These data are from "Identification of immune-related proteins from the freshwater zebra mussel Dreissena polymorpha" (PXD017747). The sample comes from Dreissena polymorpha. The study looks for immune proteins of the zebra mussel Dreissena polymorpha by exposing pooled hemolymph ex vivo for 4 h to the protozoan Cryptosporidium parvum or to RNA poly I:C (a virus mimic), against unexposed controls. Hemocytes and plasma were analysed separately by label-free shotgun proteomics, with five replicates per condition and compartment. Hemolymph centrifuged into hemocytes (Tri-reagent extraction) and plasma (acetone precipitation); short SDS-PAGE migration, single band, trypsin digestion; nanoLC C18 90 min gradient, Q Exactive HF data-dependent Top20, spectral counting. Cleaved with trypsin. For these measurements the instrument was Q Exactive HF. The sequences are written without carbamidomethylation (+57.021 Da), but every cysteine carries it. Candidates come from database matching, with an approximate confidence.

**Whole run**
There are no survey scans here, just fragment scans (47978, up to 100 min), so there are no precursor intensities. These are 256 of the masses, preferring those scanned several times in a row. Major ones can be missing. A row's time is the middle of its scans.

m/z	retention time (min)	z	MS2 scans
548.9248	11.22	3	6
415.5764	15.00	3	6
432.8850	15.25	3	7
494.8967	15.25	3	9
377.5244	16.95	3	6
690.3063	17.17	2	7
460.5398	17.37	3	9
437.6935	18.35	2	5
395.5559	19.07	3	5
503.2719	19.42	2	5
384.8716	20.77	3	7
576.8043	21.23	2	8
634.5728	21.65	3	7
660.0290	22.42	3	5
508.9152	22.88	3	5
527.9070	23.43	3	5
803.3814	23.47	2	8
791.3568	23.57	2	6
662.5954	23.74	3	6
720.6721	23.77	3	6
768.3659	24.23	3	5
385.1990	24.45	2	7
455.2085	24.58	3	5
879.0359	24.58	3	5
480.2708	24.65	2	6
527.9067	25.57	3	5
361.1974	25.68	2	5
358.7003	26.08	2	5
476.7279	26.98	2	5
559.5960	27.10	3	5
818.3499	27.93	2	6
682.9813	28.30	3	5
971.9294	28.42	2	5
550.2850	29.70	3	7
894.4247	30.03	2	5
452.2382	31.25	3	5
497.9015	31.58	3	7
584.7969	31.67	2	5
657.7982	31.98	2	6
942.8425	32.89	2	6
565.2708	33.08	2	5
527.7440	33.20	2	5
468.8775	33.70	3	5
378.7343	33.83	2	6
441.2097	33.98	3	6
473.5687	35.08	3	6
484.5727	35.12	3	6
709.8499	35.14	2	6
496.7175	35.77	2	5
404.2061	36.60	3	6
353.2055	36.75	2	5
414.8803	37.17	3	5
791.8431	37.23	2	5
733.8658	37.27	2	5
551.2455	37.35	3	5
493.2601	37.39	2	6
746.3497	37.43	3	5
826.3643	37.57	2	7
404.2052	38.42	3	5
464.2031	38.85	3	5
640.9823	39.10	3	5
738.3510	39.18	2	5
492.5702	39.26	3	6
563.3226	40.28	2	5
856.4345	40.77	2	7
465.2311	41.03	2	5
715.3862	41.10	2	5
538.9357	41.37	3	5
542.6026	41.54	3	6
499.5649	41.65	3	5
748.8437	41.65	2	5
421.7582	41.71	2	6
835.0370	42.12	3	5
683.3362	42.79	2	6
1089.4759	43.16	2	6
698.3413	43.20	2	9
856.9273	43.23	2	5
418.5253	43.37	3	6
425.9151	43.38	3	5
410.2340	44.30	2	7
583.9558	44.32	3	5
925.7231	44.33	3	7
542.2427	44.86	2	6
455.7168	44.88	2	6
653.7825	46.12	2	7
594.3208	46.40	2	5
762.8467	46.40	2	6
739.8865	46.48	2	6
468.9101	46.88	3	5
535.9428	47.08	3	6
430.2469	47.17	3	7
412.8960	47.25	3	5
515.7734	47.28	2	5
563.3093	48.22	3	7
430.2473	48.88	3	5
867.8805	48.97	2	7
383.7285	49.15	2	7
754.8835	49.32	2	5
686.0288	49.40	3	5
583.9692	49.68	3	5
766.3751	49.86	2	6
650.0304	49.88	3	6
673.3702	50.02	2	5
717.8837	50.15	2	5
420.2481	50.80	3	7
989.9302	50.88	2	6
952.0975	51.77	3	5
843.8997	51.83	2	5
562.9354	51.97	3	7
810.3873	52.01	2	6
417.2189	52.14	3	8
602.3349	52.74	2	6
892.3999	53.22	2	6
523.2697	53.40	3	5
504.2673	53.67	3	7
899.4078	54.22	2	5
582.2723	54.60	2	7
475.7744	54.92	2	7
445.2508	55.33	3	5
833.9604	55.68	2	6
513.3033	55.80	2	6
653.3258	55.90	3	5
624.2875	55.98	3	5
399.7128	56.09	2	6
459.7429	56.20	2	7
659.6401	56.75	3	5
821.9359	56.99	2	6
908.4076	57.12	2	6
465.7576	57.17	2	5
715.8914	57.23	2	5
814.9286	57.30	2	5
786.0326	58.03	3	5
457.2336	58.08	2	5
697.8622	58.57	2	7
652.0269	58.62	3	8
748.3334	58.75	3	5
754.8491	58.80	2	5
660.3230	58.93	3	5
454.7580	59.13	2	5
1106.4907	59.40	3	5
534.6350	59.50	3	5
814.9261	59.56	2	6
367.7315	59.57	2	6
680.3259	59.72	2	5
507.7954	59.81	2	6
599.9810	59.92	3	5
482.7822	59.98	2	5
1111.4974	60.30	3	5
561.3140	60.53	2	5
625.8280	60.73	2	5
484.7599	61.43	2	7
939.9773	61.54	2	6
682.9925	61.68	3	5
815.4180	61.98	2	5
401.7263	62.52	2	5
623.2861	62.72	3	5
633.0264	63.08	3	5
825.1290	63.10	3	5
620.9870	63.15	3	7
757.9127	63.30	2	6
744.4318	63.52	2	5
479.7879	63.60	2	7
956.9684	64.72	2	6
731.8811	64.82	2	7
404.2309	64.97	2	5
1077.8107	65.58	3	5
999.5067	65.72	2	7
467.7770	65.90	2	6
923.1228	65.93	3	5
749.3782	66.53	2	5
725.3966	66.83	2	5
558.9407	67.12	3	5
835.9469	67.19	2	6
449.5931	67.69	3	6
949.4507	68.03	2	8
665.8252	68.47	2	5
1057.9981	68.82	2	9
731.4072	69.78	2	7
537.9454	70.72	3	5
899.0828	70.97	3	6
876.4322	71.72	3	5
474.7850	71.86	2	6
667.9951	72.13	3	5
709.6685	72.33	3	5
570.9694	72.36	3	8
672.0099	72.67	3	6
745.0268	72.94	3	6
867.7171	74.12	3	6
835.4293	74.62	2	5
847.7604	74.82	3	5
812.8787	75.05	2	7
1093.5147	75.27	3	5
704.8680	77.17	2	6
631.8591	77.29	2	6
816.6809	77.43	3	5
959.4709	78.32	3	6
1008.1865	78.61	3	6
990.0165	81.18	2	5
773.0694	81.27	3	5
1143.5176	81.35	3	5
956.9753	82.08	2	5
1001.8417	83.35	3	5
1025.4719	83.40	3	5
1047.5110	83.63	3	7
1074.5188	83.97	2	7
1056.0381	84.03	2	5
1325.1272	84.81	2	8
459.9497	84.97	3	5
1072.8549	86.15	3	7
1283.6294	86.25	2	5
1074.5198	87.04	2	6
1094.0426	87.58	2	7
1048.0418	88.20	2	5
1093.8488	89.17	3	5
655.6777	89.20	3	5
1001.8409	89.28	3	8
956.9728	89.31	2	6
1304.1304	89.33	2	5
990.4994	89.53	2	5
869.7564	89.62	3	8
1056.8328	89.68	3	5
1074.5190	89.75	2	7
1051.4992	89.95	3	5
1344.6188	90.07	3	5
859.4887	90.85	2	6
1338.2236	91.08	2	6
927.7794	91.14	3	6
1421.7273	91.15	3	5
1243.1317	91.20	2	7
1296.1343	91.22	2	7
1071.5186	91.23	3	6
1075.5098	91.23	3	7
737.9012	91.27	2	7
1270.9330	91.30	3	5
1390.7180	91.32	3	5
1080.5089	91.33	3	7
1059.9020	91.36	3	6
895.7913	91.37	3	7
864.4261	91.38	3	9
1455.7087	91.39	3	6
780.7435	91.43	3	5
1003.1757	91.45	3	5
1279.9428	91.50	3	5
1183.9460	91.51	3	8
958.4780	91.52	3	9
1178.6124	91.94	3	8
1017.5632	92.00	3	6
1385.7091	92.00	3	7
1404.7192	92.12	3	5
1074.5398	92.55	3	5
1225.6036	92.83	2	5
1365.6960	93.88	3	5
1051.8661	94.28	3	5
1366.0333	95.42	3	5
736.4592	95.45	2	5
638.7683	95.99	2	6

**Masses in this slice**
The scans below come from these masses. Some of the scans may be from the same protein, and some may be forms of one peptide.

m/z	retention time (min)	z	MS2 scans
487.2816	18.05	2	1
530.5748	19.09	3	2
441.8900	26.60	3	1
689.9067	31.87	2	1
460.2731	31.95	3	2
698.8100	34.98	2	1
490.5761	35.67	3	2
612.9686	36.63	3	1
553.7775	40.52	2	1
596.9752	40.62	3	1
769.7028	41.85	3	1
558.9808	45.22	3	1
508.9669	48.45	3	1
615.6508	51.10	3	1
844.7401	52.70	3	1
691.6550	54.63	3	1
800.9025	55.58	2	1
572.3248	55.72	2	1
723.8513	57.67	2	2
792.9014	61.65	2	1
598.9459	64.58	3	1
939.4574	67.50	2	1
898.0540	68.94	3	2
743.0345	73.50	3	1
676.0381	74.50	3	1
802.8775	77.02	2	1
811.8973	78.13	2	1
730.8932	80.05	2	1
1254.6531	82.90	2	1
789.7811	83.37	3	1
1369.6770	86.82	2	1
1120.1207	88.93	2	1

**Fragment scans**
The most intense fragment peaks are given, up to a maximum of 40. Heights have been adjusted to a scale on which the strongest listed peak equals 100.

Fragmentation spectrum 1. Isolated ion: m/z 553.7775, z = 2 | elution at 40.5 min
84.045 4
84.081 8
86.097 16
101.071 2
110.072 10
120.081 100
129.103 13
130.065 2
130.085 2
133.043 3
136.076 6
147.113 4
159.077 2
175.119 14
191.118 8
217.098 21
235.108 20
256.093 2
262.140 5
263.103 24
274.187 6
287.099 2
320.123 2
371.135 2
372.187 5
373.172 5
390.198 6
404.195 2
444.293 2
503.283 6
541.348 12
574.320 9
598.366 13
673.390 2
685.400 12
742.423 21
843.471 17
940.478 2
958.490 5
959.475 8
Interpretation: FDGNVALQDK (0.99)
Protein: Alpha-macroglobulin-like TED domain-containing protein (DPMN_108718, A0A9D4K911)
Fragment matches:
84.045 4 imm(Q-17)
84.081 8 imm(K-17)
86.097 16 imm(L/I)
101.071 2 imm(Q)
110.072 10 n/a
120.081 100 imm(F)
129.103 13 y1-18
130.065 2 n/a
130.085 2 y1-17
133.043 3 n/a
136.076 6 n/a
147.113 4 y1
159.077 2 n/a
175.119 14 n/a
191.118 8 n/a
217.098 21 n/a
235.108 20 a2
256.093 2 n/a
262.140 5 y2
263.103 24 b2
274.187 6 n/a
287.099 2 DGN internal
320.123 2 b3
371.135 2 n/a
372.187 5 y3-18
373.172 5 y3-17
390.198 6 y3
404.195 2 n/a
444.293 2 n/a
503.283 6 y4
541.348 12 n/a
574.320 9 y5
598.366 13 n/a
673.390 2 y6
685.400 12 n/a
742.423 21 n/a
843.471 17 n/a
940.478 2 n/a
958.490 5 n/a
959.475 8 y9

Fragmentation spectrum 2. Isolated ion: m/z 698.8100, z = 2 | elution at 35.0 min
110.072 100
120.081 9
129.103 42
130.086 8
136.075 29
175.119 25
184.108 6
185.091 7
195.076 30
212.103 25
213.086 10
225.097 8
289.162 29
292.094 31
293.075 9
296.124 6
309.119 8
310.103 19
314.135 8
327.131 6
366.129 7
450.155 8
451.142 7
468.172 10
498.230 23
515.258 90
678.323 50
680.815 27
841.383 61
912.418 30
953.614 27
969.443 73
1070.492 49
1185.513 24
Interpretation: NPDTGAYYPENR (0.99)
Protein: Uncharacterized protein (DPMN_045246, A0A9D4HZQ6)
Fragment matches:
110.072 100 n/a
120.081 9 n/a
129.103 42 n/a
130.086 8 n/a
136.075 29 imm(Y)
175.119 25 y1
184.108 6 a2
185.091 7 PD-28 internal
195.076 30 b2-17
212.103 25 b2
213.086 10 PD internal
225.097 8 n/a
289.162 29 y2
292.094 31 n/a
293.075 9 n/a
296.124 6 PDT-18 internal
309.119 8 b3-18
310.103 19 b3-17
314.135 8 PDT internal
327.131 6 b3
366.129 7 n/a
450.155 8 n/a
451.142 7 n/a
468.172 10 b5-17
498.230 23 y4-17
515.258 90 y4
678.323 50 y5
680.815 27 n/a
841.383 61 y6
912.418 30 y7
953.614 27 n/a
969.443 73 y8
1070.492 49 y9
1185.513 24 y10

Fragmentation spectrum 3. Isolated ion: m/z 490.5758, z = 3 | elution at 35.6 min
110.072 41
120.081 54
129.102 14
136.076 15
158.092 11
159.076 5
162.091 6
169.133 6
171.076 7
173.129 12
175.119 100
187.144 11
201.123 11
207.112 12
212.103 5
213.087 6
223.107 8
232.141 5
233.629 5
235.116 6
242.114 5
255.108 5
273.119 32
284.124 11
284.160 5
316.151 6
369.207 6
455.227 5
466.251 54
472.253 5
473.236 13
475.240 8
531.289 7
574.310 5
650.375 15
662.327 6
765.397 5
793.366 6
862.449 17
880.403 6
Interpretation: FSTSANPDAIPHGR (0.90)
Protein: EGF-like domain-containing protein (DPMN_152553, A0A9D4J7F9)
Fragment matches:
110.072 41 imm(H)
120.081 54 imm(F)
129.102 14 n/a
136.076 15 n/a
158.092 11 y1-17
159.076 5 SA internal
162.091 6 n/a
169.133 6 n/a
171.076 7 n/a
173.129 12 n/a
175.119 100 y1
187.144 11 n/a
201.123 11 n/a
207.112 12 a2
212.103 5 NP internal
213.087 6 PD internal
223.107 8 n/a
232.141 5 y2
233.629 5 y4^2
235.116 6 n/a
242.114 5 n/a
255.108 5 SAN-18 internal
273.119 32 SAN internal
284.124 11 PDA internal
284.160 5 n/a
316.151 6 n/a
369.207 6 n/a
455.227 5 n/a
466.251 54 y4
472.253 5 n/a
473.236 13 n/a
475.240 8 n/a
531.289 7 n/a
574.310 5 n/a
650.375 15 y6
662.327 6 n/a
765.397 5 y7
793.366 6 n/a
862.449 17 y8
880.403 6 n/a

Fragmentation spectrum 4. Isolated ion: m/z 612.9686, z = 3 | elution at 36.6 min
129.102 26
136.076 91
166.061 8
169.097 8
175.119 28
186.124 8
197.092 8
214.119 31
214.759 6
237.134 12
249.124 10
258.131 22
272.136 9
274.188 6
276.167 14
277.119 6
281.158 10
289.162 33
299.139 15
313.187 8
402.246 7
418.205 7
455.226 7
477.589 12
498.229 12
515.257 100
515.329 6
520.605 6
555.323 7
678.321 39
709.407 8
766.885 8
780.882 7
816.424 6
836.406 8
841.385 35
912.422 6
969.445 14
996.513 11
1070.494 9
Compared with scan 2, the neutral mass is about 440.28 Da heavier. The peaks in common include that scan's y1, y2, y4, y5, y6, y7, y8 and y9.
Interpretation: VNVKNPDTGAYYPENR (0.99)
Protein: Uncharacterized protein (DPMN_045246, A0A9D4HZQ6)
Fragment matches:
129.102 26 n/a
136.076 91 imm(Y)
166.061 8 n/a
169.097 8 n/a
175.119 28 y1
186.124 8 a2
197.092 8 b2-17
214.119 31 b2
214.759 6 n/a
237.134 12 n/a
249.124 10 y4-18^2
258.131 22 y4^2
272.136 9 y2-17
274.188 6 n/a
276.167 14 n/a
277.119 6 n/a
281.158 10 n/a
289.162 33 y2
299.139 15 n/a
313.187 8 b3
402.246 7 n/a
418.205 7 y3
455.226 7 KNPD internal
477.589 12 n/a
498.229 12 y4-17
515.257 100 y4
515.329 6 n/a
520.605 6 n/a
555.323 7 b5
678.321 39 y5
709.407 8 n/a
766.885 8 n/a
780.882 7 n/a
816.424 6 n/a
836.406 8 n/a
841.385 35 y6
912.422 6 y7
969.445 14 y8
996.513 11 b10
1070.494 9 y9

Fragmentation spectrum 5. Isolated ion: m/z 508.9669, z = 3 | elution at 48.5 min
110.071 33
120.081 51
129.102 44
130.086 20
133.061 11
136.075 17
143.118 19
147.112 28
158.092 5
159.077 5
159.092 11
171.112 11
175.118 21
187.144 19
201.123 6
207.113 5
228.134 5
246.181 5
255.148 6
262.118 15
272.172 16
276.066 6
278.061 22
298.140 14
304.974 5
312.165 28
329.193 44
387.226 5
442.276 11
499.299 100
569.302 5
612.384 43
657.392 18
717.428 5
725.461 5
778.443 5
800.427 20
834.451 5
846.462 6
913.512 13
Interpretation: LKGTAGNTGLIGLPGR (0.90)
Protein: EGF-like domain-containing protein (DPMN_152553, A0A9D4J7F9)
Fragment matches:
110.071 33 n/a
120.081 51 n/a
129.102 44 n/a
130.086 20 n/a
133.061 11 n/a
136.075 17 n/a
143.118 19 GL-28 internal
147.112 28 n/a
158.092 5 y1-17
159.077 5 GT internal
159.092 11 n/a
171.112 11 GL internal
175.118 21 y1
187.144 19 n/a
201.123 6 n/a
207.113 5 n/a
228.134 5 n/a
246.181 5 n/a
255.148 6 n/a
262.118 15 n/a
272.172 16 n/a
276.066 6 n/a
278.061 22 n/a
298.140 14 n/a
304.974 5 n/a
312.165 28 y3-17
329.193 44 y3
387.226 5 n/a
442.276 11 y4
499.299 100 y5
569.302 5 n/a
612.384 43 y6
657.392 18 n/a
717.428 5 n/a
725.461 5 y7
778.443 5 n/a
800.427 20 b9
834.451 5 n/a
846.462 6 n/a
913.512 13 b10

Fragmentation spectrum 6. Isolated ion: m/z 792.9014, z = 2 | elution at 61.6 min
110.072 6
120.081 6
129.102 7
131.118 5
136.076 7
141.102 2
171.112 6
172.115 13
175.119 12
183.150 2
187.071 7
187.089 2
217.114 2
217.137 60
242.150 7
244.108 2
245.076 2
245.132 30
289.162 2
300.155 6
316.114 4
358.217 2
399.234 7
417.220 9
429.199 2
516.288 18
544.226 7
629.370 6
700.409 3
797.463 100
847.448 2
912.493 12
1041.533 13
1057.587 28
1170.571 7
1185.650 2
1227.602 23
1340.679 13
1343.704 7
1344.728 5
Interpretation: MILGEEDPAIVQNR (0.90)
Protein: Aspartate aminotransferase (DPMN_164092, A0A9D4ESB0)
Fragment matches:
110.072 6 n/a
120.081 6 n/a
129.102 7 n/a
131.118 5 n/a
136.076 7 n/a
141.102 2 n/a
171.112 6 LG internal
172.115 13 n/a
175.119 12 y1
183.150 2 n/a
187.071 7 GE internal
187.089 2 n/a
217.114 2 n/a
217.137 60 a2
242.150 7 n/a
244.108 2 n/a
245.076 2 ED internal
245.132 30 b2
289.162 2 y2
300.155 6 LGE internal
316.114 4 GEE internal
358.217 2 b3
399.234 7 y7^2
417.220 9 y3
429.199 2 LGEE internal
516.288 18 y4
544.226 7 n/a
629.370 6 y5
700.409 3 y6
797.463 100 y7
847.448 2 n/a
912.493 12 y8
1041.533 13 y9
1057.587 28 n/a
1170.571 7 y10
1185.650 2 n/a
1227.602 23 y11
1340.679 13 y12
1343.704 7 n/a
1344.728 5 n/a

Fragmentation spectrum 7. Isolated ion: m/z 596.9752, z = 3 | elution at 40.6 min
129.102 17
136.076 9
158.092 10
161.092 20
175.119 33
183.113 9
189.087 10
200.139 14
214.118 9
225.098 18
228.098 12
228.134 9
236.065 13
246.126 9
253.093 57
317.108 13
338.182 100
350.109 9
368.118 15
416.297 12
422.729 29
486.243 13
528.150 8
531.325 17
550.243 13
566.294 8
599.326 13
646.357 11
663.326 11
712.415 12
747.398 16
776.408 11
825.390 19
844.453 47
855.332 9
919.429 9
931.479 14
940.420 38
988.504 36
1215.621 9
Interpretation: TSGTQVNLGSPTDDLKR (0.99)
Protein: Secreted protein (DPMN_052491, A0A9D4CLL1)
Fragment matches:
129.102 17 n/a
136.076 9 n/a
158.092 10 y1-17
161.092 20 a2
175.119 33 y1
183.113 9 n/a
189.087 10 b2
200.139 14 y3-17^2
214.118 9 VN internal
225.098 18 n/a
228.098 12 b3-18
228.134 9 QV internal
236.065 13 n/a
246.126 9 n/a
253.093 57 n/a
317.108 13 n/a
338.182 100 n/a
350.109 9 n/a
368.118 15 n/a
416.297 12 y3
422.729 29 y7^2
486.243 13 y9-17^2
528.150 8 n/a
531.325 17 y4
550.243 13 n/a
566.294 8 n/a
599.326 13 n/a
646.357 11 y5
663.326 11 n/a
712.415 12 n/a
747.398 16 y6
776.408 11 n/a
825.390 19 n/a
844.453 47 y7
855.332 9 n/a
919.429 9 n/a
931.479 14 y8
940.420 38 n/a
988.504 36 y9
1215.621 9 y11
Likely co-fragmented peptide: DHDCVLDYR, charge 2, m/z 596.75; its peaks: b2 253.09, y2 338.18, b3 368.12, b4 528.15, y4 566.29, y6 825.39, b7 855.33, y7 940.42

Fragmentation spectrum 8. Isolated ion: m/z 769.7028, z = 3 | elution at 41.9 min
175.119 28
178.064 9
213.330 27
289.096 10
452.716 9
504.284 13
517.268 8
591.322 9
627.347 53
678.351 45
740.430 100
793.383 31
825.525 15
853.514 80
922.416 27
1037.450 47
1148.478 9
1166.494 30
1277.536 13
Interpretation: LRDIEIICQEDEDSSSNKR (0.99)
Protein: Microtubule-associated protein RP/EB family member 1 (DPMN_155014, A0A9D4J7I1)
Fragment matches:
175.119 28 y1
178.064 9 n/a
213.330 27 n/a
289.096 10 CQ internal
452.716 9 n/a
504.284 13 y4
517.268 8 n/a
591.322 9 y5
627.347 53 b5
678.351 45 y6
740.430 100 b6
793.383 31 y7
825.525 15 a7
853.514 80 b7
922.416 27 y8
1037.450 47 y9
1148.478 9 y10-18
1166.494 30 y10
1277.536 13 y11-17

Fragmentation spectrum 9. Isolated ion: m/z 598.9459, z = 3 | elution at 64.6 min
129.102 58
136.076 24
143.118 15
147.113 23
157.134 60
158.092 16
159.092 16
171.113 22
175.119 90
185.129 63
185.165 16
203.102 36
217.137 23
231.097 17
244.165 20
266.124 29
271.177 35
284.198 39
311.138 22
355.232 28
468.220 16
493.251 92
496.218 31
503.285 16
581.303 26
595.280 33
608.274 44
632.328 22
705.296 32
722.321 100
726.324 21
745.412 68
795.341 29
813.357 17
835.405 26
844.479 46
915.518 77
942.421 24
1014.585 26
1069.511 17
Interpretation: TEAGHVMSFLNDGNFR (0.99)
Protein: NTR domain-containing protein (DPMN_133450, A0A9D4FX10)
Fragment matches:
129.102 58 n/a
136.076 24 n/a
143.118 15 n/a
147.113 23 n/a
157.134 60 n/a
158.092 16 y1-17
159.092 16 n/a
171.113 22 n/a
175.119 90 y1
185.129 63 n/a
185.165 16 n/a
203.102 36 a2
217.137 23 n/a
231.097 17 b2
244.165 20 n/a
266.124 29 AGH internal
271.177 35 n/a
284.198 39 n/a
311.138 22 n/a
355.232 28 n/a
468.220 16 a5
493.251 92 y4
496.218 31 b5
503.285 16 n/a
581.303 26 n/a
595.280 33 b6
608.274 44 y5
632.328 22 n/a
705.296 32 y6-17
722.321 100 y6
726.324 21 b7
745.412 68 n/a
795.341 29 b8-18
813.357 17 b8
835.405 26 y7
844.479 46 n/a
915.518 77 n/a
942.421 24 b9-18
1014.585 26 n/a
1069.511 17 y9

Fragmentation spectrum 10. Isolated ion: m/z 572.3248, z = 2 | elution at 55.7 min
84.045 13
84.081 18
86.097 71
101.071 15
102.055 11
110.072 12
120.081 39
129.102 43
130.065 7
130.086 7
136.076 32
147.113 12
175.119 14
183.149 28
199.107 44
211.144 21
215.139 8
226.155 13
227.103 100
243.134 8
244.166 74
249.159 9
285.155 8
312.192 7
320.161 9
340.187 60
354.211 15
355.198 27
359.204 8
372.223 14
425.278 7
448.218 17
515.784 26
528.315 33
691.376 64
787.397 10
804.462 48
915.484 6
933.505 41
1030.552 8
Interpretation: LPEIYGVQPK (0.99)
Protein: Sema domain-containing protein (DPMN_017319, A0A9D4S779)
Fragment matches:
84.045 13 imm(E-18)
84.081 18 imm(K-17)
86.097 71 imm(L/I)
101.071 15 imm(Q)
102.055 11 imm(E)
110.072 12 n/a
120.081 39 n/a
129.102 43 y1-18
130.065 7 n/a
130.086 7 y1-17
136.076 32 imm(Y)
147.113 12 y1
175.119 14 n/a
183.149 28 a2
199.107 44 PE-28 internal
211.144 21 b2
215.139 8 EI-28 internal
226.155 13 y2-18
227.103 100 PE internal
243.134 8 EI internal
244.166 74 y2
249.159 9 n/a
285.155 8 GVQ internal
312.192 7 a3
320.161 9 YGV internal
340.187 60 b3
354.211 15 y3-18
355.198 27 y3-17
359.204 8 n/a
372.223 14 y3
425.278 7 n/a
448.218 17 YGVQ internal
515.784 26 y9^2
528.315 33 y5
691.376 64 y6
787.397 10 n/a
804.462 48 y7
915.484 6 n/a
933.505 41 y8
1030.552 8 y9

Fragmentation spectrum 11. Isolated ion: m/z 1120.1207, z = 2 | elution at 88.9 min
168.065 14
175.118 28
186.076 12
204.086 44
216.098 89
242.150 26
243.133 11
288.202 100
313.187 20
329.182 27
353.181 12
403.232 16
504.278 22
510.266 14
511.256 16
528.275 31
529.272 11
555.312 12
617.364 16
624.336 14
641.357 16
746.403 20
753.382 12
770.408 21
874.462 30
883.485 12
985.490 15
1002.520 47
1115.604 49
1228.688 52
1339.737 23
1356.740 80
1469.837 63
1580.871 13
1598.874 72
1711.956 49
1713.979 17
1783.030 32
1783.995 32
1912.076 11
Interpretation: SQLQALEIQLLQQELTDLR (0.99)
Protein: Uncharacterized protein (DPMN_104996, A0A9D4K1J1)
Fragment matches:
168.065 14 n/a
175.118 28 y1
186.076 12 n/a
204.086 44 n/a
216.098 89 b2
242.150 26 QL internal
243.133 11 LE internal
288.202 100 y2
313.187 20 LQA internal
329.182 27 b3
353.181 12 n/a
403.232 16 y3
504.278 22 y4
510.266 14 b5-18
511.256 16 b5-17
528.275 31 b5
529.272 11 n/a
555.312 12 n/a
617.364 16 y5
624.336 14 b6-17
641.357 16 b6
746.403 20 y6
753.382 12 b7-17
770.408 21 b7
874.462 30 y7
883.485 12 b8
985.490 15 y8-17
1002.520 47 y8
1115.604 49 y9
1228.688 52 y10
1339.737 23 n/a
1356.740 80 y11
1469.837 63 y12
1580.871 13 y13-18
1598.874 72 y13
1711.956 49 y14
1713.979 17 n/a
1783.030 32 n/a
1783.995 32 n/a
1912.076 11 n/a

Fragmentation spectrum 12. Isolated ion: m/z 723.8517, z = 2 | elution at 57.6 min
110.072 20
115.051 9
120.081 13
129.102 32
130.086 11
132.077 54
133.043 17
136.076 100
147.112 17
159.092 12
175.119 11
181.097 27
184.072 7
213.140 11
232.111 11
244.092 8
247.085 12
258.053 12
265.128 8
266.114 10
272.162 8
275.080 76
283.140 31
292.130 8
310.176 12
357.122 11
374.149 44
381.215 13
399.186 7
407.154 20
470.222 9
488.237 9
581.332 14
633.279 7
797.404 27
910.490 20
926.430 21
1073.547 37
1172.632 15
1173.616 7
Interpretation: NCVYISESLAYK (0.99)
Protein: C-type lectin domain-containing protein (DPMN_099164, A0A9D4R706)
Fragment matches:
110.072 20 n/a
115.051 9 n/a
120.081 13 n/a
129.102 32 y1-18
130.086 11 y1-17
132.077 54 n/a
133.043 17 imm(C(cam))
136.076 100 imm(Y)
147.112 17 y1
159.092 12 n/a
175.119 11 n/a
181.097 27 n/a
184.072 7 n/a
213.140 11 n/a
232.111 11 n/a
244.092 8 n/a
247.085 12 a2
258.053 12 b2-17
265.128 8 n/a
266.114 10 n/a
272.162 8 SLA internal
275.080 76 b2
283.140 31 n/a
292.130 8 n/a
310.176 12 y2
357.122 11 b3-17
374.149 44 b3
381.215 13 y3
399.186 7 n/a
407.154 20 n/a
470.222 9 n/a
488.237 9 n/a
581.332 14 y5
633.279 7 b5-17
797.404 27 y7
910.490 20 y8
926.430 21 n/a
1073.547 37 y9
1172.632 15 y10
1173.616 7 n/a

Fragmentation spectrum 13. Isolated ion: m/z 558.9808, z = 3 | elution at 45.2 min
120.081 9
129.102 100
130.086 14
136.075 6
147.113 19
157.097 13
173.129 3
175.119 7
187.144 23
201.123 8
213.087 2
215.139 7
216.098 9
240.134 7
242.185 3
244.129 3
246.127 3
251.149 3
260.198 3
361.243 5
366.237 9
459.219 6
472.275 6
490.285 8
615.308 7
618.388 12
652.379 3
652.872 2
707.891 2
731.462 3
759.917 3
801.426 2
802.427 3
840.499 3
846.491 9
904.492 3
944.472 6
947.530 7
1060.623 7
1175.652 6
Interpretation: GVSQKDITDLKETLK (0.99)
Protein: Uncharacterized protein (DPMN_063415, A0A9D4HL40)
Fragment matches:
120.081 9 n/a
129.102 100 a2
130.086 14 y1-17
136.075 6 n/a
147.113 19 y1
157.097 13 b2
173.129 3 n/a
175.119 7 n/a
187.144 23 IT-28 internal
201.123 8 n/a
213.087 2 n/a
215.139 7 IT internal
216.098 9 SQ internal
240.134 7 n/a
242.185 3 y2-18
244.129 3 b3
246.127 3 n/a
251.149 3 n/a
260.198 3 y2
361.243 5 y3
366.237 9 y6^2
459.219 6 SQKD internal
472.275 6 y4-18
490.285 8 y4
615.308 7 b6
618.388 12 y5
652.379 3 y11^2
652.872 2 n/a
707.891 2 y12-17^2
731.462 3 y6
759.917 3 y13^2
801.426 2 n/a
802.427 3 n/a
840.499 3 n/a
846.491 9 y7
904.492 3 n/a
944.472 6 b9
947.530 7 y8
1060.623 7 y9
1175.652 6 y10

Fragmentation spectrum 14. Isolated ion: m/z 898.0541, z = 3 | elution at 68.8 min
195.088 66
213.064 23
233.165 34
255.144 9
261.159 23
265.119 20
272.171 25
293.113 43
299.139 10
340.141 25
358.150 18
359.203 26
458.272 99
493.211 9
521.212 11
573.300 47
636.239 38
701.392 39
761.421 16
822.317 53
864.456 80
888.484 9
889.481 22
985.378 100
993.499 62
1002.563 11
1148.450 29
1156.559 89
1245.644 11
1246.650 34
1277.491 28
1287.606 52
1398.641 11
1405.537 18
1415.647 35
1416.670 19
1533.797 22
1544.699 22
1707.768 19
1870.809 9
Interpretation: HGYYDWYYEQMYEYKDVSPR (0.99)
Protein: C-type lectin domain-containing protein (DPMN_099164, A0A9D4R706)
Fragment matches:
195.088 66 b2
213.064 23 n/a
233.165 34 n/a
255.144 9 y2-17
261.159 23 n/a
265.119 20 YE-28 internal
272.171 25 y2
293.113 43 YE internal
299.139 10 n/a
340.141 25 b3-18
358.150 18 b3
359.203 26 y3
458.272 99 y4
493.211 9 n/a
521.212 11 b4
573.300 47 y5
636.239 38 b5
701.392 39 y6
761.421 16 n/a
822.317 53 b6
864.456 80 y7
888.484 9 n/a
889.481 22 n/a
985.378 100 b7
993.499 62 y8
1002.563 11 n/a
1148.450 29 b8
1156.559 89 y9
1245.644 11 n/a
1246.650 34 n/a
1277.491 28 b9
1287.606 52 y10
1398.641 11 y11-17
1405.537 18 b10
1415.647 35 y11
1416.670 19 n/a
1533.797 22 n/a
1544.699 22 y12
1707.768 19 y13
1870.809 9 y14

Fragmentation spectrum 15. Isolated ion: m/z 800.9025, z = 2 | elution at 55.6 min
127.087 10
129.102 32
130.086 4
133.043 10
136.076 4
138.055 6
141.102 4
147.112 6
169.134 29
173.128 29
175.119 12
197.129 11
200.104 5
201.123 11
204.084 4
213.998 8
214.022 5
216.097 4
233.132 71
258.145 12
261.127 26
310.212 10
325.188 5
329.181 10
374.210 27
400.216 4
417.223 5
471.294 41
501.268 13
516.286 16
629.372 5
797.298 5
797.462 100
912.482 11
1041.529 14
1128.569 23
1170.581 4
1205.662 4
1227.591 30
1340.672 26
Against scan 6, this peptide measures about 16.00 Da heavier. The peaks in common include that scan's y4, y5, y7, y8, y9, y10, y11 and y12. Moved by the same mass: that scan's b2 to 261.13, b3 to 374.21.
Interpretation: M[Oxidation]ILGEEDPAIVQNR (0.99)
Protein: Aspartate aminotransferase (DPMN_164092, A0A9D4ESB0)
Fragment matches:
127.087 10 n/a
129.102 32 n/a
130.086 4 n/a
133.043 10 n/a
136.076 4 n/a
138.055 6 n/a
141.102 4 n/a
147.112 6 n/a
169.134 29 n/a
173.128 29 n/a
175.119 12 y1
197.129 11 b2-64
200.104 5 n/a
201.123 11 n/a
204.084 4 n/a
213.998 8 n/a
214.022 5 n/a
216.097 4 n/a
233.132 71 a2
258.145 12 n/a
261.127 26 b2
310.212 10 b3-64
325.188 5 n/a
329.181 10 n/a
374.210 27 b3
400.216 4 n/a
417.223 5 y3
471.294 41 n/a
501.268 13 n/a
516.286 16 y4
629.372 5 y5
797.298 5 n/a
797.462 100 y7
912.482 11 y8
1041.529 14 y9
1128.569 23 n/a
1170.581 4 y10
1205.662 4 n/a
1227.591 30 y11
1340.672 26 y12

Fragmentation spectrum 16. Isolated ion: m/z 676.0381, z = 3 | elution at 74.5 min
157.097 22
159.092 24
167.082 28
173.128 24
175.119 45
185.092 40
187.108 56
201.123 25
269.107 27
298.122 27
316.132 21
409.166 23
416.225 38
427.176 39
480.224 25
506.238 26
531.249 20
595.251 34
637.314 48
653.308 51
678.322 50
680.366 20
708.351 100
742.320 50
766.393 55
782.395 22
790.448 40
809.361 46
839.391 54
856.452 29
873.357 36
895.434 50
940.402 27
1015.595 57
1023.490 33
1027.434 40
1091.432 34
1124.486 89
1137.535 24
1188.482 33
Interpretation: ISIPQGNNWPKPLEYIR at M+1 (0.90)
Protein: Ig-like domain-containing protein (DPMN_072950, A0A9D4BY98)
Fragment matches:
157.097 22 n/a
159.092 24 imm(W)
167.082 28 n/a
173.128 24 a2
175.119 45 y1
185.092 40 n/a
187.108 56 n/a
201.123 25 b2
269.107 27 n/a
298.122 27 n/a
316.132 21 n/a
409.166 23 n/a
416.225 38 n/a
427.176 39 n/a
480.224 25 n/a
506.238 26 n/a
531.249 20 n/a
595.251 34 n/a
637.314 48 n/a
653.308 51 n/a
678.322 50 n/a
680.366 20 n/a
708.351 100 n/a
742.320 50 n/a
766.393 55 n/a
782.395 22 n/a
790.448 40 y6
809.361 46 n/a
839.391 54 n/a
856.452 29 y14^2
873.357 36 n/a
895.434 50 n/a
940.402 27 n/a
1015.595 57 y8
1023.490 33 n/a
1027.434 40 n/a
1091.432 34 n/a
1124.486 89 n/a
1137.535 24 n/a
1188.482 33 n/a

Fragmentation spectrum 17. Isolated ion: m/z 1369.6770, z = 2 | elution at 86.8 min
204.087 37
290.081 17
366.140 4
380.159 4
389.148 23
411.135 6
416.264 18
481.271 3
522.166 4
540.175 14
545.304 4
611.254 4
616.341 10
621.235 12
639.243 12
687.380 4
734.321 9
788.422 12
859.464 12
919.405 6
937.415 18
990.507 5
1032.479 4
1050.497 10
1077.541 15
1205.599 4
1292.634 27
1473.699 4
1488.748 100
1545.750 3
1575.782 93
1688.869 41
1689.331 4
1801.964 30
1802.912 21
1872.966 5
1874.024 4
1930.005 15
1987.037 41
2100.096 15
Interpretation: SYCEVLGGALLSPVSQSMATAAEGALR (0.99)
Protein: C-type lectin domain-containing protein (DPMN_099164, A0A9D4R706)
Fragment matches:
204.087 37 n/a
290.081 17 CE internal
366.140 4 n/a
380.159 4 n/a
389.148 23 CEV internal
411.135 6 b3
416.264 18 y4
481.271 3 n/a
522.166 4 b4-18
540.175 14 b4
545.304 4 y5
611.254 4 a5
616.341 10 y6
621.235 12 b5-18
639.243 12 b5
687.380 4 y7
734.321 9 b6-18
788.422 12 y8
859.464 12 y9
919.405 6 b9-18
937.415 18 b9
990.507 5 y10
1032.479 4 b10-18
1050.497 10 b10
1077.541 15 y11
1205.599 4 y12
1292.634 27 y13
1473.699 4 n/a
1488.748 100 y15
1545.750 3 n/a
1575.782 93 y16
1688.869 41 y17
1689.331 4 n/a
1801.964 30 y18
1802.912 21 n/a
1872.966 5 y19
1874.024 4 n/a
1930.005 15 y20
1987.037 41 y21
2100.096 15 y22

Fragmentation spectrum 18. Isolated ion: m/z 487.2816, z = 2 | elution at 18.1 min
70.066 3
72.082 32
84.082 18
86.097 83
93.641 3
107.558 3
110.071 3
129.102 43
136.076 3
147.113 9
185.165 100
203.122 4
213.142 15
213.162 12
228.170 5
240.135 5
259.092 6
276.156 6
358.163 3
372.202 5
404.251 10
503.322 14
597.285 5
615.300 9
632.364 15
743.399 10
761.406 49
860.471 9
Interpretation: LVEEVKEK (0.99)
Protein: formyltetrahydrofolate dehydrogenase (DPMN_000340, A0A9D4RPE9)
Fragment matches:
70.066 3 n/a
72.082 32 imm(V)
84.082 18 imm(K-17)
86.097 83 imm(L/I)
93.641 3 n/a
107.558 3 n/a
110.071 3 n/a
129.102 43 y1-18
136.076 3 n/a
147.113 9 y1
185.165 100 a2
203.122 4 n/a
213.142 15 n/a
213.162 12 b2
228.170 5 VK internal
240.135 5 n/a
259.092 6 EE internal
276.156 6 y2
358.163 3 VEE internal
372.202 5 y6-18^2
404.251 10 y3
503.322 14 y4
597.285 5 n/a
615.300 9 n/a
632.364 15 y5
743.399 10 y6-18
761.406 49 y6
860.471 9 y7

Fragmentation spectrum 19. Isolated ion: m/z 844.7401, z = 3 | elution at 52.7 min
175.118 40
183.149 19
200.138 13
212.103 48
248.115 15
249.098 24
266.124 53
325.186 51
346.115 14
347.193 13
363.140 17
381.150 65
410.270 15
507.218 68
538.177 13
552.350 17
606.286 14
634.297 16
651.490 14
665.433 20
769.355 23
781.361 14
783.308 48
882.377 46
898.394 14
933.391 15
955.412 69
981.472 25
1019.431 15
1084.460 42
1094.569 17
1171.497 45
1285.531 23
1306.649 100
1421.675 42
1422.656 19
Interpretation: LPNIKVPDQNQNSEGEYVCEAK (0.99)
Protein: Ig-like domain-containing protein (DPMN_072950, A0A9D4BY98)
Fragment matches:
175.118 40 n/a
183.149 19 a2
200.138 13 y2-18
212.103 48 n/a
248.115 15 n/a
249.098 24 n/a
266.124 53 n/a
325.186 51 b3
346.115 14 n/a
347.193 13 y3
363.140 17 n/a
381.150 65 n/a
410.270 15 n/a
507.218 68 y4
538.177 13 n/a
552.350 17 PNIKV internal
606.286 14 y5
634.297 16 n/a
651.490 14 n/a
665.433 20 b6
769.355 23 y6
781.361 14 n/a
783.308 48 n/a
882.377 46 n/a
898.394 14 y7
933.391 15 n/a
955.412 69 y8
981.472 25 n/a
1019.431 15 n/a
1084.460 42 y9
1094.569 17 n/a
1171.497 45 y10
1285.531 23 y11
1306.649 100 n/a
1421.675 42 n/a
1422.656 19 n/a
Likely co-fragmented peptide: HQDPDITVFPTCTR, charge 2, m/z 843.90; its peaks: y1 175.12, b2 266.12, b3 381.15, y5 634.30, y6 781.36, y8 981.47, y9 1094.57, y11 1306.65, y12 1421.68

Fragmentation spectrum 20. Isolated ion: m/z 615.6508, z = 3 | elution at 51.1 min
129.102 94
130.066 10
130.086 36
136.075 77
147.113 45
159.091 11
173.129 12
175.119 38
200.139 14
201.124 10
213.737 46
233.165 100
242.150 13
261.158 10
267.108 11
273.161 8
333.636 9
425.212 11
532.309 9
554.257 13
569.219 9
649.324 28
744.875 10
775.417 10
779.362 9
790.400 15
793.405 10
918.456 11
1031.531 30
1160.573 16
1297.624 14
Interpretation: LFSTVHEIQEENSAIK (0.99)
Protein: Uncharacterized protein (DPMN_063415, A0A9D4HL40)
Fragment matches:
129.102 94 y1-18
130.066 10 n/a
130.086 36 y1-17
136.075 77 n/a
147.113 45 y1
159.091 11 n/a
173.129 12 n/a
175.119 38 n/a
200.139 14 n/a
201.124 10 y4-17^2
213.737 46 n/a
233.165 100 a2
242.150 13 IQ internal
261.158 10 b2
267.108 11 HE internal
273.161 8 n/a
333.636 9 n/a
425.212 11 STVH internal
532.309 9 y5
554.257 13 n/a
569.219 9 n/a
649.324 28 y11^2
744.875 10 n/a
775.417 10 n/a
779.362 9 n/a
790.400 15 y7
793.405 10 n/a
918.456 11 y8
1031.531 30 y9
1160.573 16 y10
1297.624 14 y11

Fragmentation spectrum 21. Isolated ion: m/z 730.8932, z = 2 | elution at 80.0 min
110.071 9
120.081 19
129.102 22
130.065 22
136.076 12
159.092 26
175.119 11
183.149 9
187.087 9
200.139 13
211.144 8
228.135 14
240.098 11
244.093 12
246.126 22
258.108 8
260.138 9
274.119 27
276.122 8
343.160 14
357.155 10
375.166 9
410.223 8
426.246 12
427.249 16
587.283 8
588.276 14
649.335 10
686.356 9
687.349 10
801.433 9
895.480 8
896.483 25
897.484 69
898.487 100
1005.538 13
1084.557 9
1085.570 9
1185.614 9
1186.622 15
Interpretation: QDVLGSVLGSMQVK (0.90)
Protein: Sema domain-containing protein (DPMN_017319, A0A9D4S779)
Fragment matches:
110.071 9 n/a
120.081 19 n/a
129.102 22 y1-18
130.065 22 n/a
136.076 12 n/a
159.092 26 n/a
175.119 11 n/a
183.149 9 n/a
187.087 9 n/a
200.139 13 n/a
211.144 8 n/a
228.135 14 n/a
240.098 11 n/a
244.093 12 b2
246.126 22 n/a
258.108 8 n/a
260.138 9 n/a
274.119 27 n/a
276.122 8 n/a
343.160 14 b3
357.155 10 n/a
375.166 9 n/a
410.223 8 n/a
426.246 12 n/a
427.249 16 n/a
587.283 8 n/a
588.276 14 n/a
649.335 10 y6
686.356 9 n/a
687.349 10 n/a
801.433 9 n/a
895.480 8 n/a
896.483 25 n/a
897.484 69 n/a
898.487 100 n/a
1005.538 13 y10
1084.557 9 n/a
1085.570 9 n/a
1185.614 9 n/a
1186.622 15 n/a

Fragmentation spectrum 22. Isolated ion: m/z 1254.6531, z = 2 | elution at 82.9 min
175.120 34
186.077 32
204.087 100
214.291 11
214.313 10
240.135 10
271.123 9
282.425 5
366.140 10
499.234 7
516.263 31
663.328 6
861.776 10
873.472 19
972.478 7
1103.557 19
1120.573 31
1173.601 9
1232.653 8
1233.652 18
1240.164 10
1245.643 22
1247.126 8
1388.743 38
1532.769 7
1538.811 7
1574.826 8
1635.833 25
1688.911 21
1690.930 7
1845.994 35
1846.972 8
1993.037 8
Interpretation: unknown

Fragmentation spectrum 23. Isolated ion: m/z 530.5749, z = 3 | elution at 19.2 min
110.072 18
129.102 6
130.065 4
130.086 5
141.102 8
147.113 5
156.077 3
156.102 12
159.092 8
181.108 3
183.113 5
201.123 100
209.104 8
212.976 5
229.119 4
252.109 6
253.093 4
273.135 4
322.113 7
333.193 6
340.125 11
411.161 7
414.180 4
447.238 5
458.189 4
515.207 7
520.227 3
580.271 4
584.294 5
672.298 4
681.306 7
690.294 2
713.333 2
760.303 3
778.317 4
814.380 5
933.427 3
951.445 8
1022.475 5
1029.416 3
Interpretation: DISDHAHTEHNWK (0.99)
Protein: Uncharacterized protein (DPMN_104996, A0A9D4K1J1)
Fragment matches:
110.072 18 imm(H)
129.102 6 y1-18
130.065 4 n/a
130.086 5 y1-17
141.102 8 n/a
147.113 5 y1
156.077 3 n/a
156.102 12 n/a
159.092 8 imm(W)
181.108 3 HA-28 internal
183.113 5 n/a
201.123 100 a2
209.104 8 HA internal
212.976 5 n/a
229.119 4 b2
252.109 6 HN internal
253.093 4 DH internal
273.135 4 n/a
322.113 7 SDH-18 internal
333.193 6 y2
340.125 11 SDH internal
411.161 7 SDHA internal
414.180 4 n/a
447.238 5 y3
458.189 4 n/a
515.207 7 n/a
520.227 3 n/a
580.271 4 y9^2
584.294 5 y4
672.298 4 y11-18^2
681.306 7 y11^2
690.294 2 n/a
713.333 2 y5
760.303 3 n/a
778.317 4 n/a
814.380 5 y6
933.427 3 y7-18
951.445 8 y7
1022.475 5 y8
1029.416 3 n/a

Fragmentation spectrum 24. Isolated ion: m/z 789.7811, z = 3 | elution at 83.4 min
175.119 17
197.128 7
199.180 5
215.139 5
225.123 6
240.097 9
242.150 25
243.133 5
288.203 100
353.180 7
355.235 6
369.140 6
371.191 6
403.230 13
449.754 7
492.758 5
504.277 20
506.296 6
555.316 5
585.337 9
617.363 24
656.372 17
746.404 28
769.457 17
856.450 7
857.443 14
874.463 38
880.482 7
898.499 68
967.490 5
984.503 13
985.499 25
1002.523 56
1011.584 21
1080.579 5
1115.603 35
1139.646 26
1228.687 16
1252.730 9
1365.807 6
Relative to scan 11, the neutral mass is about 128.09 Da heavier. Recurring here: that scan's y3, y4, y5, y6, y7, y8, y9 and y10. Shifted by that mass: scan 11's b5 to 656.37 (b6 here), b6 to 769.46 (b7 here), b7 to 898.50 (b8 here), b8 to 1011.58 (b9 here).
Interpretation: KSQLQALEIQLLQQELTDLR (0.99)
Protein: Uncharacterized protein (DPMN_104996, A0A9D4K1J1)
Fragment matches:
175.119 17 y1
197.128 7 LT-18 internal
199.180 5 n/a
215.139 5 LT internal
225.123 6 LE-18 internal
240.097 9 n/a
242.150 25 QL internal
243.133 5 LE internal
288.203 100 y2
353.180 7 EIQ-18 internal
355.235 6 IQL internal
369.140 6 n/a
371.191 6 EIQ internal
403.230 13 y3
449.754 7 b8^2
492.758 5 y8-18^2
504.277 20 y4
506.296 6 b9^2
555.316 5 n/a
585.337 9 b5
617.363 24 y5
656.372 17 b6
746.404 28 y6
769.457 17 b7
856.450 7 y7-18
857.443 14 y7-17
874.463 38 y7
880.482 7 b8-18
898.499 68 b8
967.490 5 n/a
984.503 13 y8-18
985.499 25 y8-17
1002.523 56 y8
1011.584 21 b9
1080.579 5 n/a
1115.603 35 y9
1139.646 26 b10
1228.687 16 y10
1252.730 9 b11
1365.807 6 b12

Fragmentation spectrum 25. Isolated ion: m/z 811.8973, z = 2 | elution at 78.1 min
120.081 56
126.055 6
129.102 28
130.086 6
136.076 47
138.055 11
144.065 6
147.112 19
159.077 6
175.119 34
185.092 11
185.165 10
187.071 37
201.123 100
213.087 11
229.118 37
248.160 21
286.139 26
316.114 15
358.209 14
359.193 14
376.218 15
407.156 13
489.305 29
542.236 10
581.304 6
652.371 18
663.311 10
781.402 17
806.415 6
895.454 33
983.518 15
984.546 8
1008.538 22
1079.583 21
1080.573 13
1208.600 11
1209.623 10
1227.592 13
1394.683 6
Interpretation: DLGEEALNEYLQTK (0.99)
Protein: formyltetrahydrofolate dehydrogenase (DPMN_000340, A0A9D4RPE9)
Fragment matches:
120.081 56 n/a
126.055 6 n/a
129.102 28 y1-18
130.086 6 y1-17
136.076 47 imm(Y)
138.055 11 n/a
144.065 6 n/a
147.112 19 y1
159.077 6 GE-28 internal
175.119 34 n/a
185.092 11 n/a
185.165 10 n/a
187.071 37 GE internal
201.123 100 a2
213.087 11 n/a
229.118 37 b2
248.160 21 y2
286.139 26 b3
316.114 15 GEE internal
358.209 14 y3-18
359.193 14 y3-17
376.218 15 y3
407.156 13 NEY internal
489.305 29 y4
542.236 10 n/a
581.304 6 n/a
652.371 18 y5
663.311 10 n/a
781.402 17 y6
806.415 6 n/a
895.454 33 y7
983.518 15 n/a
984.546 8 n/a
1008.538 22 y8
1079.583 21 y9
1080.573 13 n/a
1208.600 11 y10
1209.623 10 n/a
1227.592 13 n/a
1394.683 6 y12

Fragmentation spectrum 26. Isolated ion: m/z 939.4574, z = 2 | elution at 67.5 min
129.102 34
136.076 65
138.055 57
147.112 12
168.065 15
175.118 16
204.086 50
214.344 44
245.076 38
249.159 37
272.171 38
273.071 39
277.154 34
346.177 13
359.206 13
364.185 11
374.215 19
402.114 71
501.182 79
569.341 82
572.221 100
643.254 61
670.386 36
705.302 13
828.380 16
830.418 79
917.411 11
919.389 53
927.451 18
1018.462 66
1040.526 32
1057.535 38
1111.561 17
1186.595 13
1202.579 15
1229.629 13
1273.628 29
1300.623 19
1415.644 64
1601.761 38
Interpretation: YLSVDNENICTPLSPR (0.99)
Protein: Uncharacterized protein (DPMN_003952, A0A9D4MMJ4)
Fragment matches:
129.102 34 n/a
136.076 65 imm(Y)
138.055 57 n/a
147.112 12 n/a
168.065 15 n/a
175.118 16 y1
204.086 50 n/a
214.344 44 n/a
245.076 38 n/a
249.159 37 a2
272.171 38 y2
273.071 39 n/a
277.154 34 b2
346.177 13 b3-18
359.206 13 y3
364.185 11 b3
374.215 19 n/a
402.114 71 n/a
501.182 79 n/a
569.341 82 y5
572.221 100 n/a
643.254 61 n/a
670.386 36 y6
705.302 13 n/a
828.380 16 n/a
830.418 79 y7
917.411 11 b8-18
919.389 53 n/a
927.451 18 n/a
1018.462 66 n/a
1040.526 32 y9-17
1057.535 38 y9
1111.561 17 n/a
1186.595 13 y10
1202.579 15 n/a
1229.629 13 n/a
1273.628 29 n/a
1300.623 19 y11
1415.644 64 y12
1601.761 38 y14

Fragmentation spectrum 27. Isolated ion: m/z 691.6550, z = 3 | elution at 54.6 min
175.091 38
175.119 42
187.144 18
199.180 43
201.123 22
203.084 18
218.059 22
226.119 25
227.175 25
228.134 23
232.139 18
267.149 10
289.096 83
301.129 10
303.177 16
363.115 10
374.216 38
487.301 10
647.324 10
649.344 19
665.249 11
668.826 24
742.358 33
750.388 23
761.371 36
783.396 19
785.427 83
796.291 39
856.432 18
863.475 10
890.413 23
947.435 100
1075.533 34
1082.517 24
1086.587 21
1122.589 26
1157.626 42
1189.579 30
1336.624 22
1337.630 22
Interpretation: MACGAVFFNKGENCIAAGR (0.99)
Protein: formyltetrahydrofolate dehydrogenase (DPMN_000340, A0A9D4RPE9)
Fragment matches:
175.091 38 a2
175.119 42 y1
187.144 18 n/a
199.180 43 n/a
201.123 22 n/a
203.084 18 b2
218.059 22 CG internal
226.119 25 n/a
227.175 25 n/a
228.134 23 GAV internal
232.139 18 y2
267.149 10 n/a
289.096 83 ACG internal
301.129 10 n/a
303.177 16 y3
363.115 10 b3
374.216 38 y4
487.301 10 y5
647.324 10 y6
649.344 19 n/a
665.249 11 n/a
668.826 24 y12^2
742.358 33 y13^2
750.388 23 n/a
761.371 36 y7
783.396 19 n/a
785.427 83 n/a
796.291 39 n/a
856.432 18 n/a
863.475 10 n/a
890.413 23 y8
947.435 100 y9
1075.533 34 y10
1082.517 24 n/a
1086.587 21 n/a
1122.589 26 n/a
1157.626 42 n/a
1189.579 30 y11
1336.624 22 y12
1337.630 22 y12 iso1

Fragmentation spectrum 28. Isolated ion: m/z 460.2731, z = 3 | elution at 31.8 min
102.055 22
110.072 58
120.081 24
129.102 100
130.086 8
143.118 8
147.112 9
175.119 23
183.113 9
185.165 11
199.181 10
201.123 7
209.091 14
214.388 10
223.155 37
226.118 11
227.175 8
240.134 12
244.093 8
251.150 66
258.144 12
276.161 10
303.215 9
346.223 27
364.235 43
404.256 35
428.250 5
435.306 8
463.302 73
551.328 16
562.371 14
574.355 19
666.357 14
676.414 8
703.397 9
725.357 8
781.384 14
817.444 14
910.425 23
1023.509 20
Interpretation: HLIVVNEGIKEK (0.75)
Fragment matches:
102.055 22 imm(E)
110.072 58 imm(H)
120.081 24 n/a
129.102 100 y1-18
130.086 8 y1-17
143.118 8 n/a
147.112 9 y1
175.119 23 n/a
183.113 9 n/a
185.165 11 n/a
199.181 10 LI-28 internal
201.123 7 n/a
209.091 14 n/a
214.388 10 n/a
223.155 37 a2
226.118 11 n/a
227.175 8 LI internal
240.134 12 n/a
244.093 8 NE internal
251.150 66 b2
258.144 12 y2-18
276.161 10 n/a
303.215 9 n/a
346.223 27 b3-18
364.235 43 b3
404.256 35 n/a
428.250 5 EGIK internal
435.306 8 a4
463.302 73 b4
551.328 16 n/a
562.371 14 b5
574.355 19 y5
666.357 14 n/a
676.414 8 b6
703.397 9 y6
725.357 8 n/a
781.384 14 n/a
817.444 14 y7
910.425 23 n/a
1023.509 20 n/a

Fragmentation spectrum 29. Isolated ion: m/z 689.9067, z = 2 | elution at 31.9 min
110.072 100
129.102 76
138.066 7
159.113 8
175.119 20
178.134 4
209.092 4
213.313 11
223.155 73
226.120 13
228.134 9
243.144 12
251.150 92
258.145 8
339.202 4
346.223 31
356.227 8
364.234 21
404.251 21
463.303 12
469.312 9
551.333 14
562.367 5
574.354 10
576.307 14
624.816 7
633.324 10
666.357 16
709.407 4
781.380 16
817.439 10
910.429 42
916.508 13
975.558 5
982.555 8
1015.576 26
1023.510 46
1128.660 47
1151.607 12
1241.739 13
Interpretation: HLIVVNEGIKEK (0.75)
Fragment matches:
110.072 100 imm(H)
129.102 76 y1-18
138.066 7 n/a
159.113 8 n/a
175.119 20 n/a
178.134 4 n/a
209.092 4 n/a
213.313 11 n/a
223.155 73 a2
226.120 13 n/a
228.134 9 n/a
243.144 12 n/a
251.150 92 b2
258.145 8 y2-18
339.202 4 n/a
346.223 31 b3-18
356.227 8 n/a
364.234 21 b3
404.251 21 y3
463.303 12 b4
469.312 9 n/a
551.333 14 n/a
562.367 5 b5
574.354 10 y5
576.307 14 n/a
624.816 7 n/a
633.324 10 n/a
666.357 16 n/a
709.407 4 n/a
781.380 16 n/a
817.439 10 y7
910.429 42 n/a
916.508 13 y8
975.558 5 b9
982.555 8 n/a
1015.576 26 y9
1023.510 46 n/a
1128.660 47 y10
1151.607 12 n/a
1241.739 13 y11

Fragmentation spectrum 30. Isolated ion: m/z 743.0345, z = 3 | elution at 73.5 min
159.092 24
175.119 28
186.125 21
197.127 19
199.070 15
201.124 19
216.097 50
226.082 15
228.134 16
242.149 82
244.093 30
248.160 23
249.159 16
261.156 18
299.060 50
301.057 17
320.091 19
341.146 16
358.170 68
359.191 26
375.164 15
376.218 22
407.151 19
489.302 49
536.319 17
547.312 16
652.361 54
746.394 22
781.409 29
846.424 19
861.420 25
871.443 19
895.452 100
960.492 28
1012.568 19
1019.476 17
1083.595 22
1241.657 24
Relative to scan 25, this peptide measures about 604.30 Da heavier. The peaks in common include scan 25's y2, y3, y4, y5, y6 and y7.
Interpretation: QSGFGKDLGEEALNEYLQTK (0.90)
Protein: formyltetrahydrofolate dehydrogenase (DPMN_000340, A0A9D4RPE9)
Fragment matches:
159.092 24 n/a
175.119 28 n/a
186.125 21 n/a
197.127 19 n/a
199.070 15 b2-17
201.124 19 n/a
216.097 50 b2
226.082 15 n/a
228.134 16 n/a
242.149 82 n/a
244.093 30 n/a
248.160 23 y2
249.159 16 n/a
261.156 18 n/a
299.060 50 n/a
301.057 17 n/a
320.091 19 n/a
341.146 16 n/a
358.170 68 n/a
359.191 26 y3-17
375.164 15 n/a
376.218 22 y3
407.151 19 n/a
489.302 49 y4
536.319 17 n/a
547.312 16 n/a
652.361 54 y5
746.394 22 n/a
781.409 29 y6
846.424 19 n/a
861.420 25 n/a
871.443 19 n/a
895.452 100 y7
960.492 28 n/a
1012.568 19 n/a
1019.476 17 b10
1083.595 22 n/a
1241.657 24 n/a

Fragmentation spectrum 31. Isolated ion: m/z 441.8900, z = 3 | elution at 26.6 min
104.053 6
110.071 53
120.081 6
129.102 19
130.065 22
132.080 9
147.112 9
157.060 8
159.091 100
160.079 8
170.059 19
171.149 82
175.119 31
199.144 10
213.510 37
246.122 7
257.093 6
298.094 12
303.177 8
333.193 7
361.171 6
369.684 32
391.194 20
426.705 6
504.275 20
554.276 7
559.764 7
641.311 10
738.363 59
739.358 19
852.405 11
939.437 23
Interpretation: VVWSNPSNHGAR (0.99)
Protein: Aspartate aminotransferase (DPMN_164092, A0A9D4ESB0)
Fragment matches:
104.053 6 n/a
110.071 53 imm(H)
120.081 6 n/a
129.102 19 n/a
130.065 22 n/a
132.080 9 n/a
147.112 9 n/a
157.060 8 n/a
159.091 100 imm(W)
160.079 8 n/a
170.059 19 n/a
171.149 82 a2
175.119 31 y1
199.144 10 b2
213.510 37 n/a
246.122 7 n/a
257.093 6 n/a
298.094 12 n/a
303.177 8 y3
333.193 7 n/a
361.171 6 y7-17^2
369.684 32 y7^2
391.194 20 n/a
426.705 6 y8^2
504.275 20 n/a
554.276 7 y5
559.764 7 n/a
641.311 10 y6
738.363 59 y7
739.358 19 n/a
852.405 11 y8
939.437 23 y9

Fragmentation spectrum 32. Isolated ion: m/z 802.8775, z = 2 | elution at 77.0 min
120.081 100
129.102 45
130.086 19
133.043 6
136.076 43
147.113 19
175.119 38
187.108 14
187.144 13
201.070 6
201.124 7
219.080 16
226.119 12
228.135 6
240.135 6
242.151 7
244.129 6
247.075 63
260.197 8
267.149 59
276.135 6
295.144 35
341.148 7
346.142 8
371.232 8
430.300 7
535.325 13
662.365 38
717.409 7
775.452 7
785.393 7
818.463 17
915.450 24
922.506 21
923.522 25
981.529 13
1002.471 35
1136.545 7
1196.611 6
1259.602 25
Interpretation: MDVGSLSCGYFQIK (0.99)
Protein: lysozyme (DPMN_180272, A0A9D4EFK7)
Fragment matches:
120.081 100 imm(F)
129.102 45 y1-18
130.086 19 y1-17
133.043 6 imm(C(cam))
136.076 43 imm(Y)
147.113 19 y1
175.119 38 n/a
187.108 14 n/a
187.144 13 n/a
201.070 6 n/a
201.124 7 SL internal
219.080 16 a2
226.119 12 VGS-18 internal
228.135 6 n/a
240.135 6 n/a
242.151 7 QI internal
244.129 6 VGS internal
247.075 63 b2
260.197 8 y2
267.149 59 n/a
276.135 6 FQ internal
295.144 35 n/a
341.148 7 n/a
346.142 8 b3
371.232 8 y3-17
430.300 7 n/a
535.325 13 y4
662.365 38 n/a
717.409 7 n/a
775.452 7 n/a
785.393 7 n/a
818.463 17 n/a
915.450 24 n/a
922.506 21 n/a
923.522 25 n/a
981.529 13 n/a
1002.471 35 y8
1136.545 7 n/a
1196.611 6 n/a
1259.602 25 y11

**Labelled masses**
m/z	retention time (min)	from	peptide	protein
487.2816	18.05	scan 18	LVEEVKEK	formyltetrahydrofolate dehydrogenase (A0A9D4RPE9)
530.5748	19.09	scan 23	DISDHAHTEHNWK	Uncharacterized protein (A0A9D4K1J1)
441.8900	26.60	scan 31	VVWSNPSNHGAR	Aspartate aminotransferase (A0A9D4ESB0)
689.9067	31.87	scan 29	HLIVVNEGIKEK (uncertain)	-
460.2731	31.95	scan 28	HLIVVNEGIKEK (uncertain)	-
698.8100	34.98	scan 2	NPDTGAYYPENR	Uncharacterized protein (A0A9D4HZQ6)
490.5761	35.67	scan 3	FSTSANPDAIPHGR	EGF-like domain-containing protein (A0A9D4J7F9)
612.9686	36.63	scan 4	VNVKNPDTGAYYPENR	Uncharacterized protein (A0A9D4HZQ6)
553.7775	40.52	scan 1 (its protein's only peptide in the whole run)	FDGNVALQDK	Alpha-macroglobulin-like TED domain-containing protein (A0A9D4K911) (rests on one peptide)
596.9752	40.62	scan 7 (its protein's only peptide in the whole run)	TSGTQVNLGSPTDDLKR	Secreted protein (A0A9D4CLL1) (rests on one peptide)
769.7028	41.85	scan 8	LRDIEIICQEDEDSSSNKR	Microtubule-associated protein RP/EB family member 1 (A0A9D4J7I1)
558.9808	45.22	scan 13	GVSQKDITDLKETLK	Uncharacterized protein (A0A9D4HL40)
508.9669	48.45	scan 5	LKGTAGNTGLIGLPGR	EGF-like domain-containing protein (A0A9D4J7F9)
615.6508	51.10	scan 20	LFSTVHEIQEENSAIK	Uncharacterized protein (A0A9D4HL40)
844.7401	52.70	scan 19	LPNIKVPDQNQNSEGEYVCEAK	Ig-like domain-containing protein (A0A9D4BY98)
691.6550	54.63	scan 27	MACGAVFFNKGENCIAAGR	formyltetrahydrofolate dehydrogenase (A0A9D4RPE9)
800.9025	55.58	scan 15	M[Oxidation]ILGEEDPAIVQNR	Aspartate aminotransferase (A0A9D4ESB0)
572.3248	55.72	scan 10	LPEIYGVQPK	Sema domain-containing protein (A0A9D4S779)
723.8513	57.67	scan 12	NCVYISESLAYK	C-type lectin domain-containing protein (A0A9D4R706)
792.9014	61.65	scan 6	MILGEEDPAIVQNR	Aspartate aminotransferase (A0A9D4ESB0)
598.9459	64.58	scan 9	TEAGHVMSFLNDGNFR	NTR domain-containing protein (A0A9D4FX10)
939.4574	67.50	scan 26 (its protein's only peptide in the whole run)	YLSVDNENICTPLSPR	Uncharacterized protein (A0A9D4MMJ4) (rests on one peptide)
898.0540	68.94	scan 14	HGYYDWYYEQMYEYKDVSPR	C-type lectin domain-containing protein (A0A9D4R706)
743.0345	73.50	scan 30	QSGFGKDLGEEALNEYLQTK	formyltetrahydrofolate dehydrogenase (A0A9D4RPE9)
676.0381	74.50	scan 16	ISIPQGNNWPKPLEYIR at M+1	Ig-like domain-containing protein (A0A9D4BY98)
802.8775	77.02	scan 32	MDVGSLSCGYFQIK	lysozyme (A0A9D4EFK7)
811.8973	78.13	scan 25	DLGEEALNEYLQTK	formyltetrahydrofolate dehydrogenase (A0A9D4RPE9)
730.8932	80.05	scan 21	QDVLGSVLGSMQVK	Sema domain-containing protein (A0A9D4S779)
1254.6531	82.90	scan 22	no label	-
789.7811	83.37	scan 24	KSQLQALEIQLLQQELTDLR	Uncharacterized protein (A0A9D4K1J1)
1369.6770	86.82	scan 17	SYCEVLGGALLSPVSQSMATAAEGALR	C-type lectin domain-containing protein (A0A9D4R706)
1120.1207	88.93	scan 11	SQLQALEIQLLQQELTDLR	Uncharacterized protein (A0A9D4K1J1)

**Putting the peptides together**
- Scans 2 and 4: 2 peptides of Uncharacterized protein (DPMN_045246, A0A9D4HZQ6). These scans cover residues 115-130 of its 247 residues.
- Scans 3 and 5: 2 peptides of EGF-like domain-containing protein (DPMN_152553, A0A9D4J7F9). These scans cover residues 63-76 and 243-258 of its 409 residues.
- Scans 6, 15 and 31: 2 peptides of Aspartate aminotransferase (DPMN_164092, A0A9D4ESB0). These scans cover residues 85-98 and 286-297 of its 412 residues.
- Scans 10 and 21: 2 peptides of Sema domain-containing protein (DPMN_017319, A0A9D4S779). These scans cover residues 154-167 and 532-541 of its 1489 residues.
- Scans 11, 23 and 24: 3 peptides of Uncharacterized protein (DPMN_104996, A0A9D4K1J1). These scans cover residues 7-26 and 52-64 of its 122 residues.
- Scans 12, 14 and 17: 3 peptides of C-type lectin domain-containing protein (DPMN_099164, A0A9D4R706). These scans cover residues 49-75, 128-139 and 177-196 of its 200 residues.
- Scans 13 and 20: 2 peptides of Uncharacterized protein (DPMN_063415, A0A9D4HL40). These scans cover residues 89-103 and 112-127 of its 260 residues.
- Scans 16 and 19: 2 peptides of Ig-like domain-containing protein (DPMN_072950, A0A9D4BY98). These scans cover residues 35-51 and 300-321 of its 823 residues.
- Scans 18, 25, 27 and 30: 4 peptides of formyltetrahydrofolate dehydrogenase (DPMN_000340, A0A9D4RPE9). These scans cover residues 637-644, 971-989 and 1154-1173 of its 1181 residues.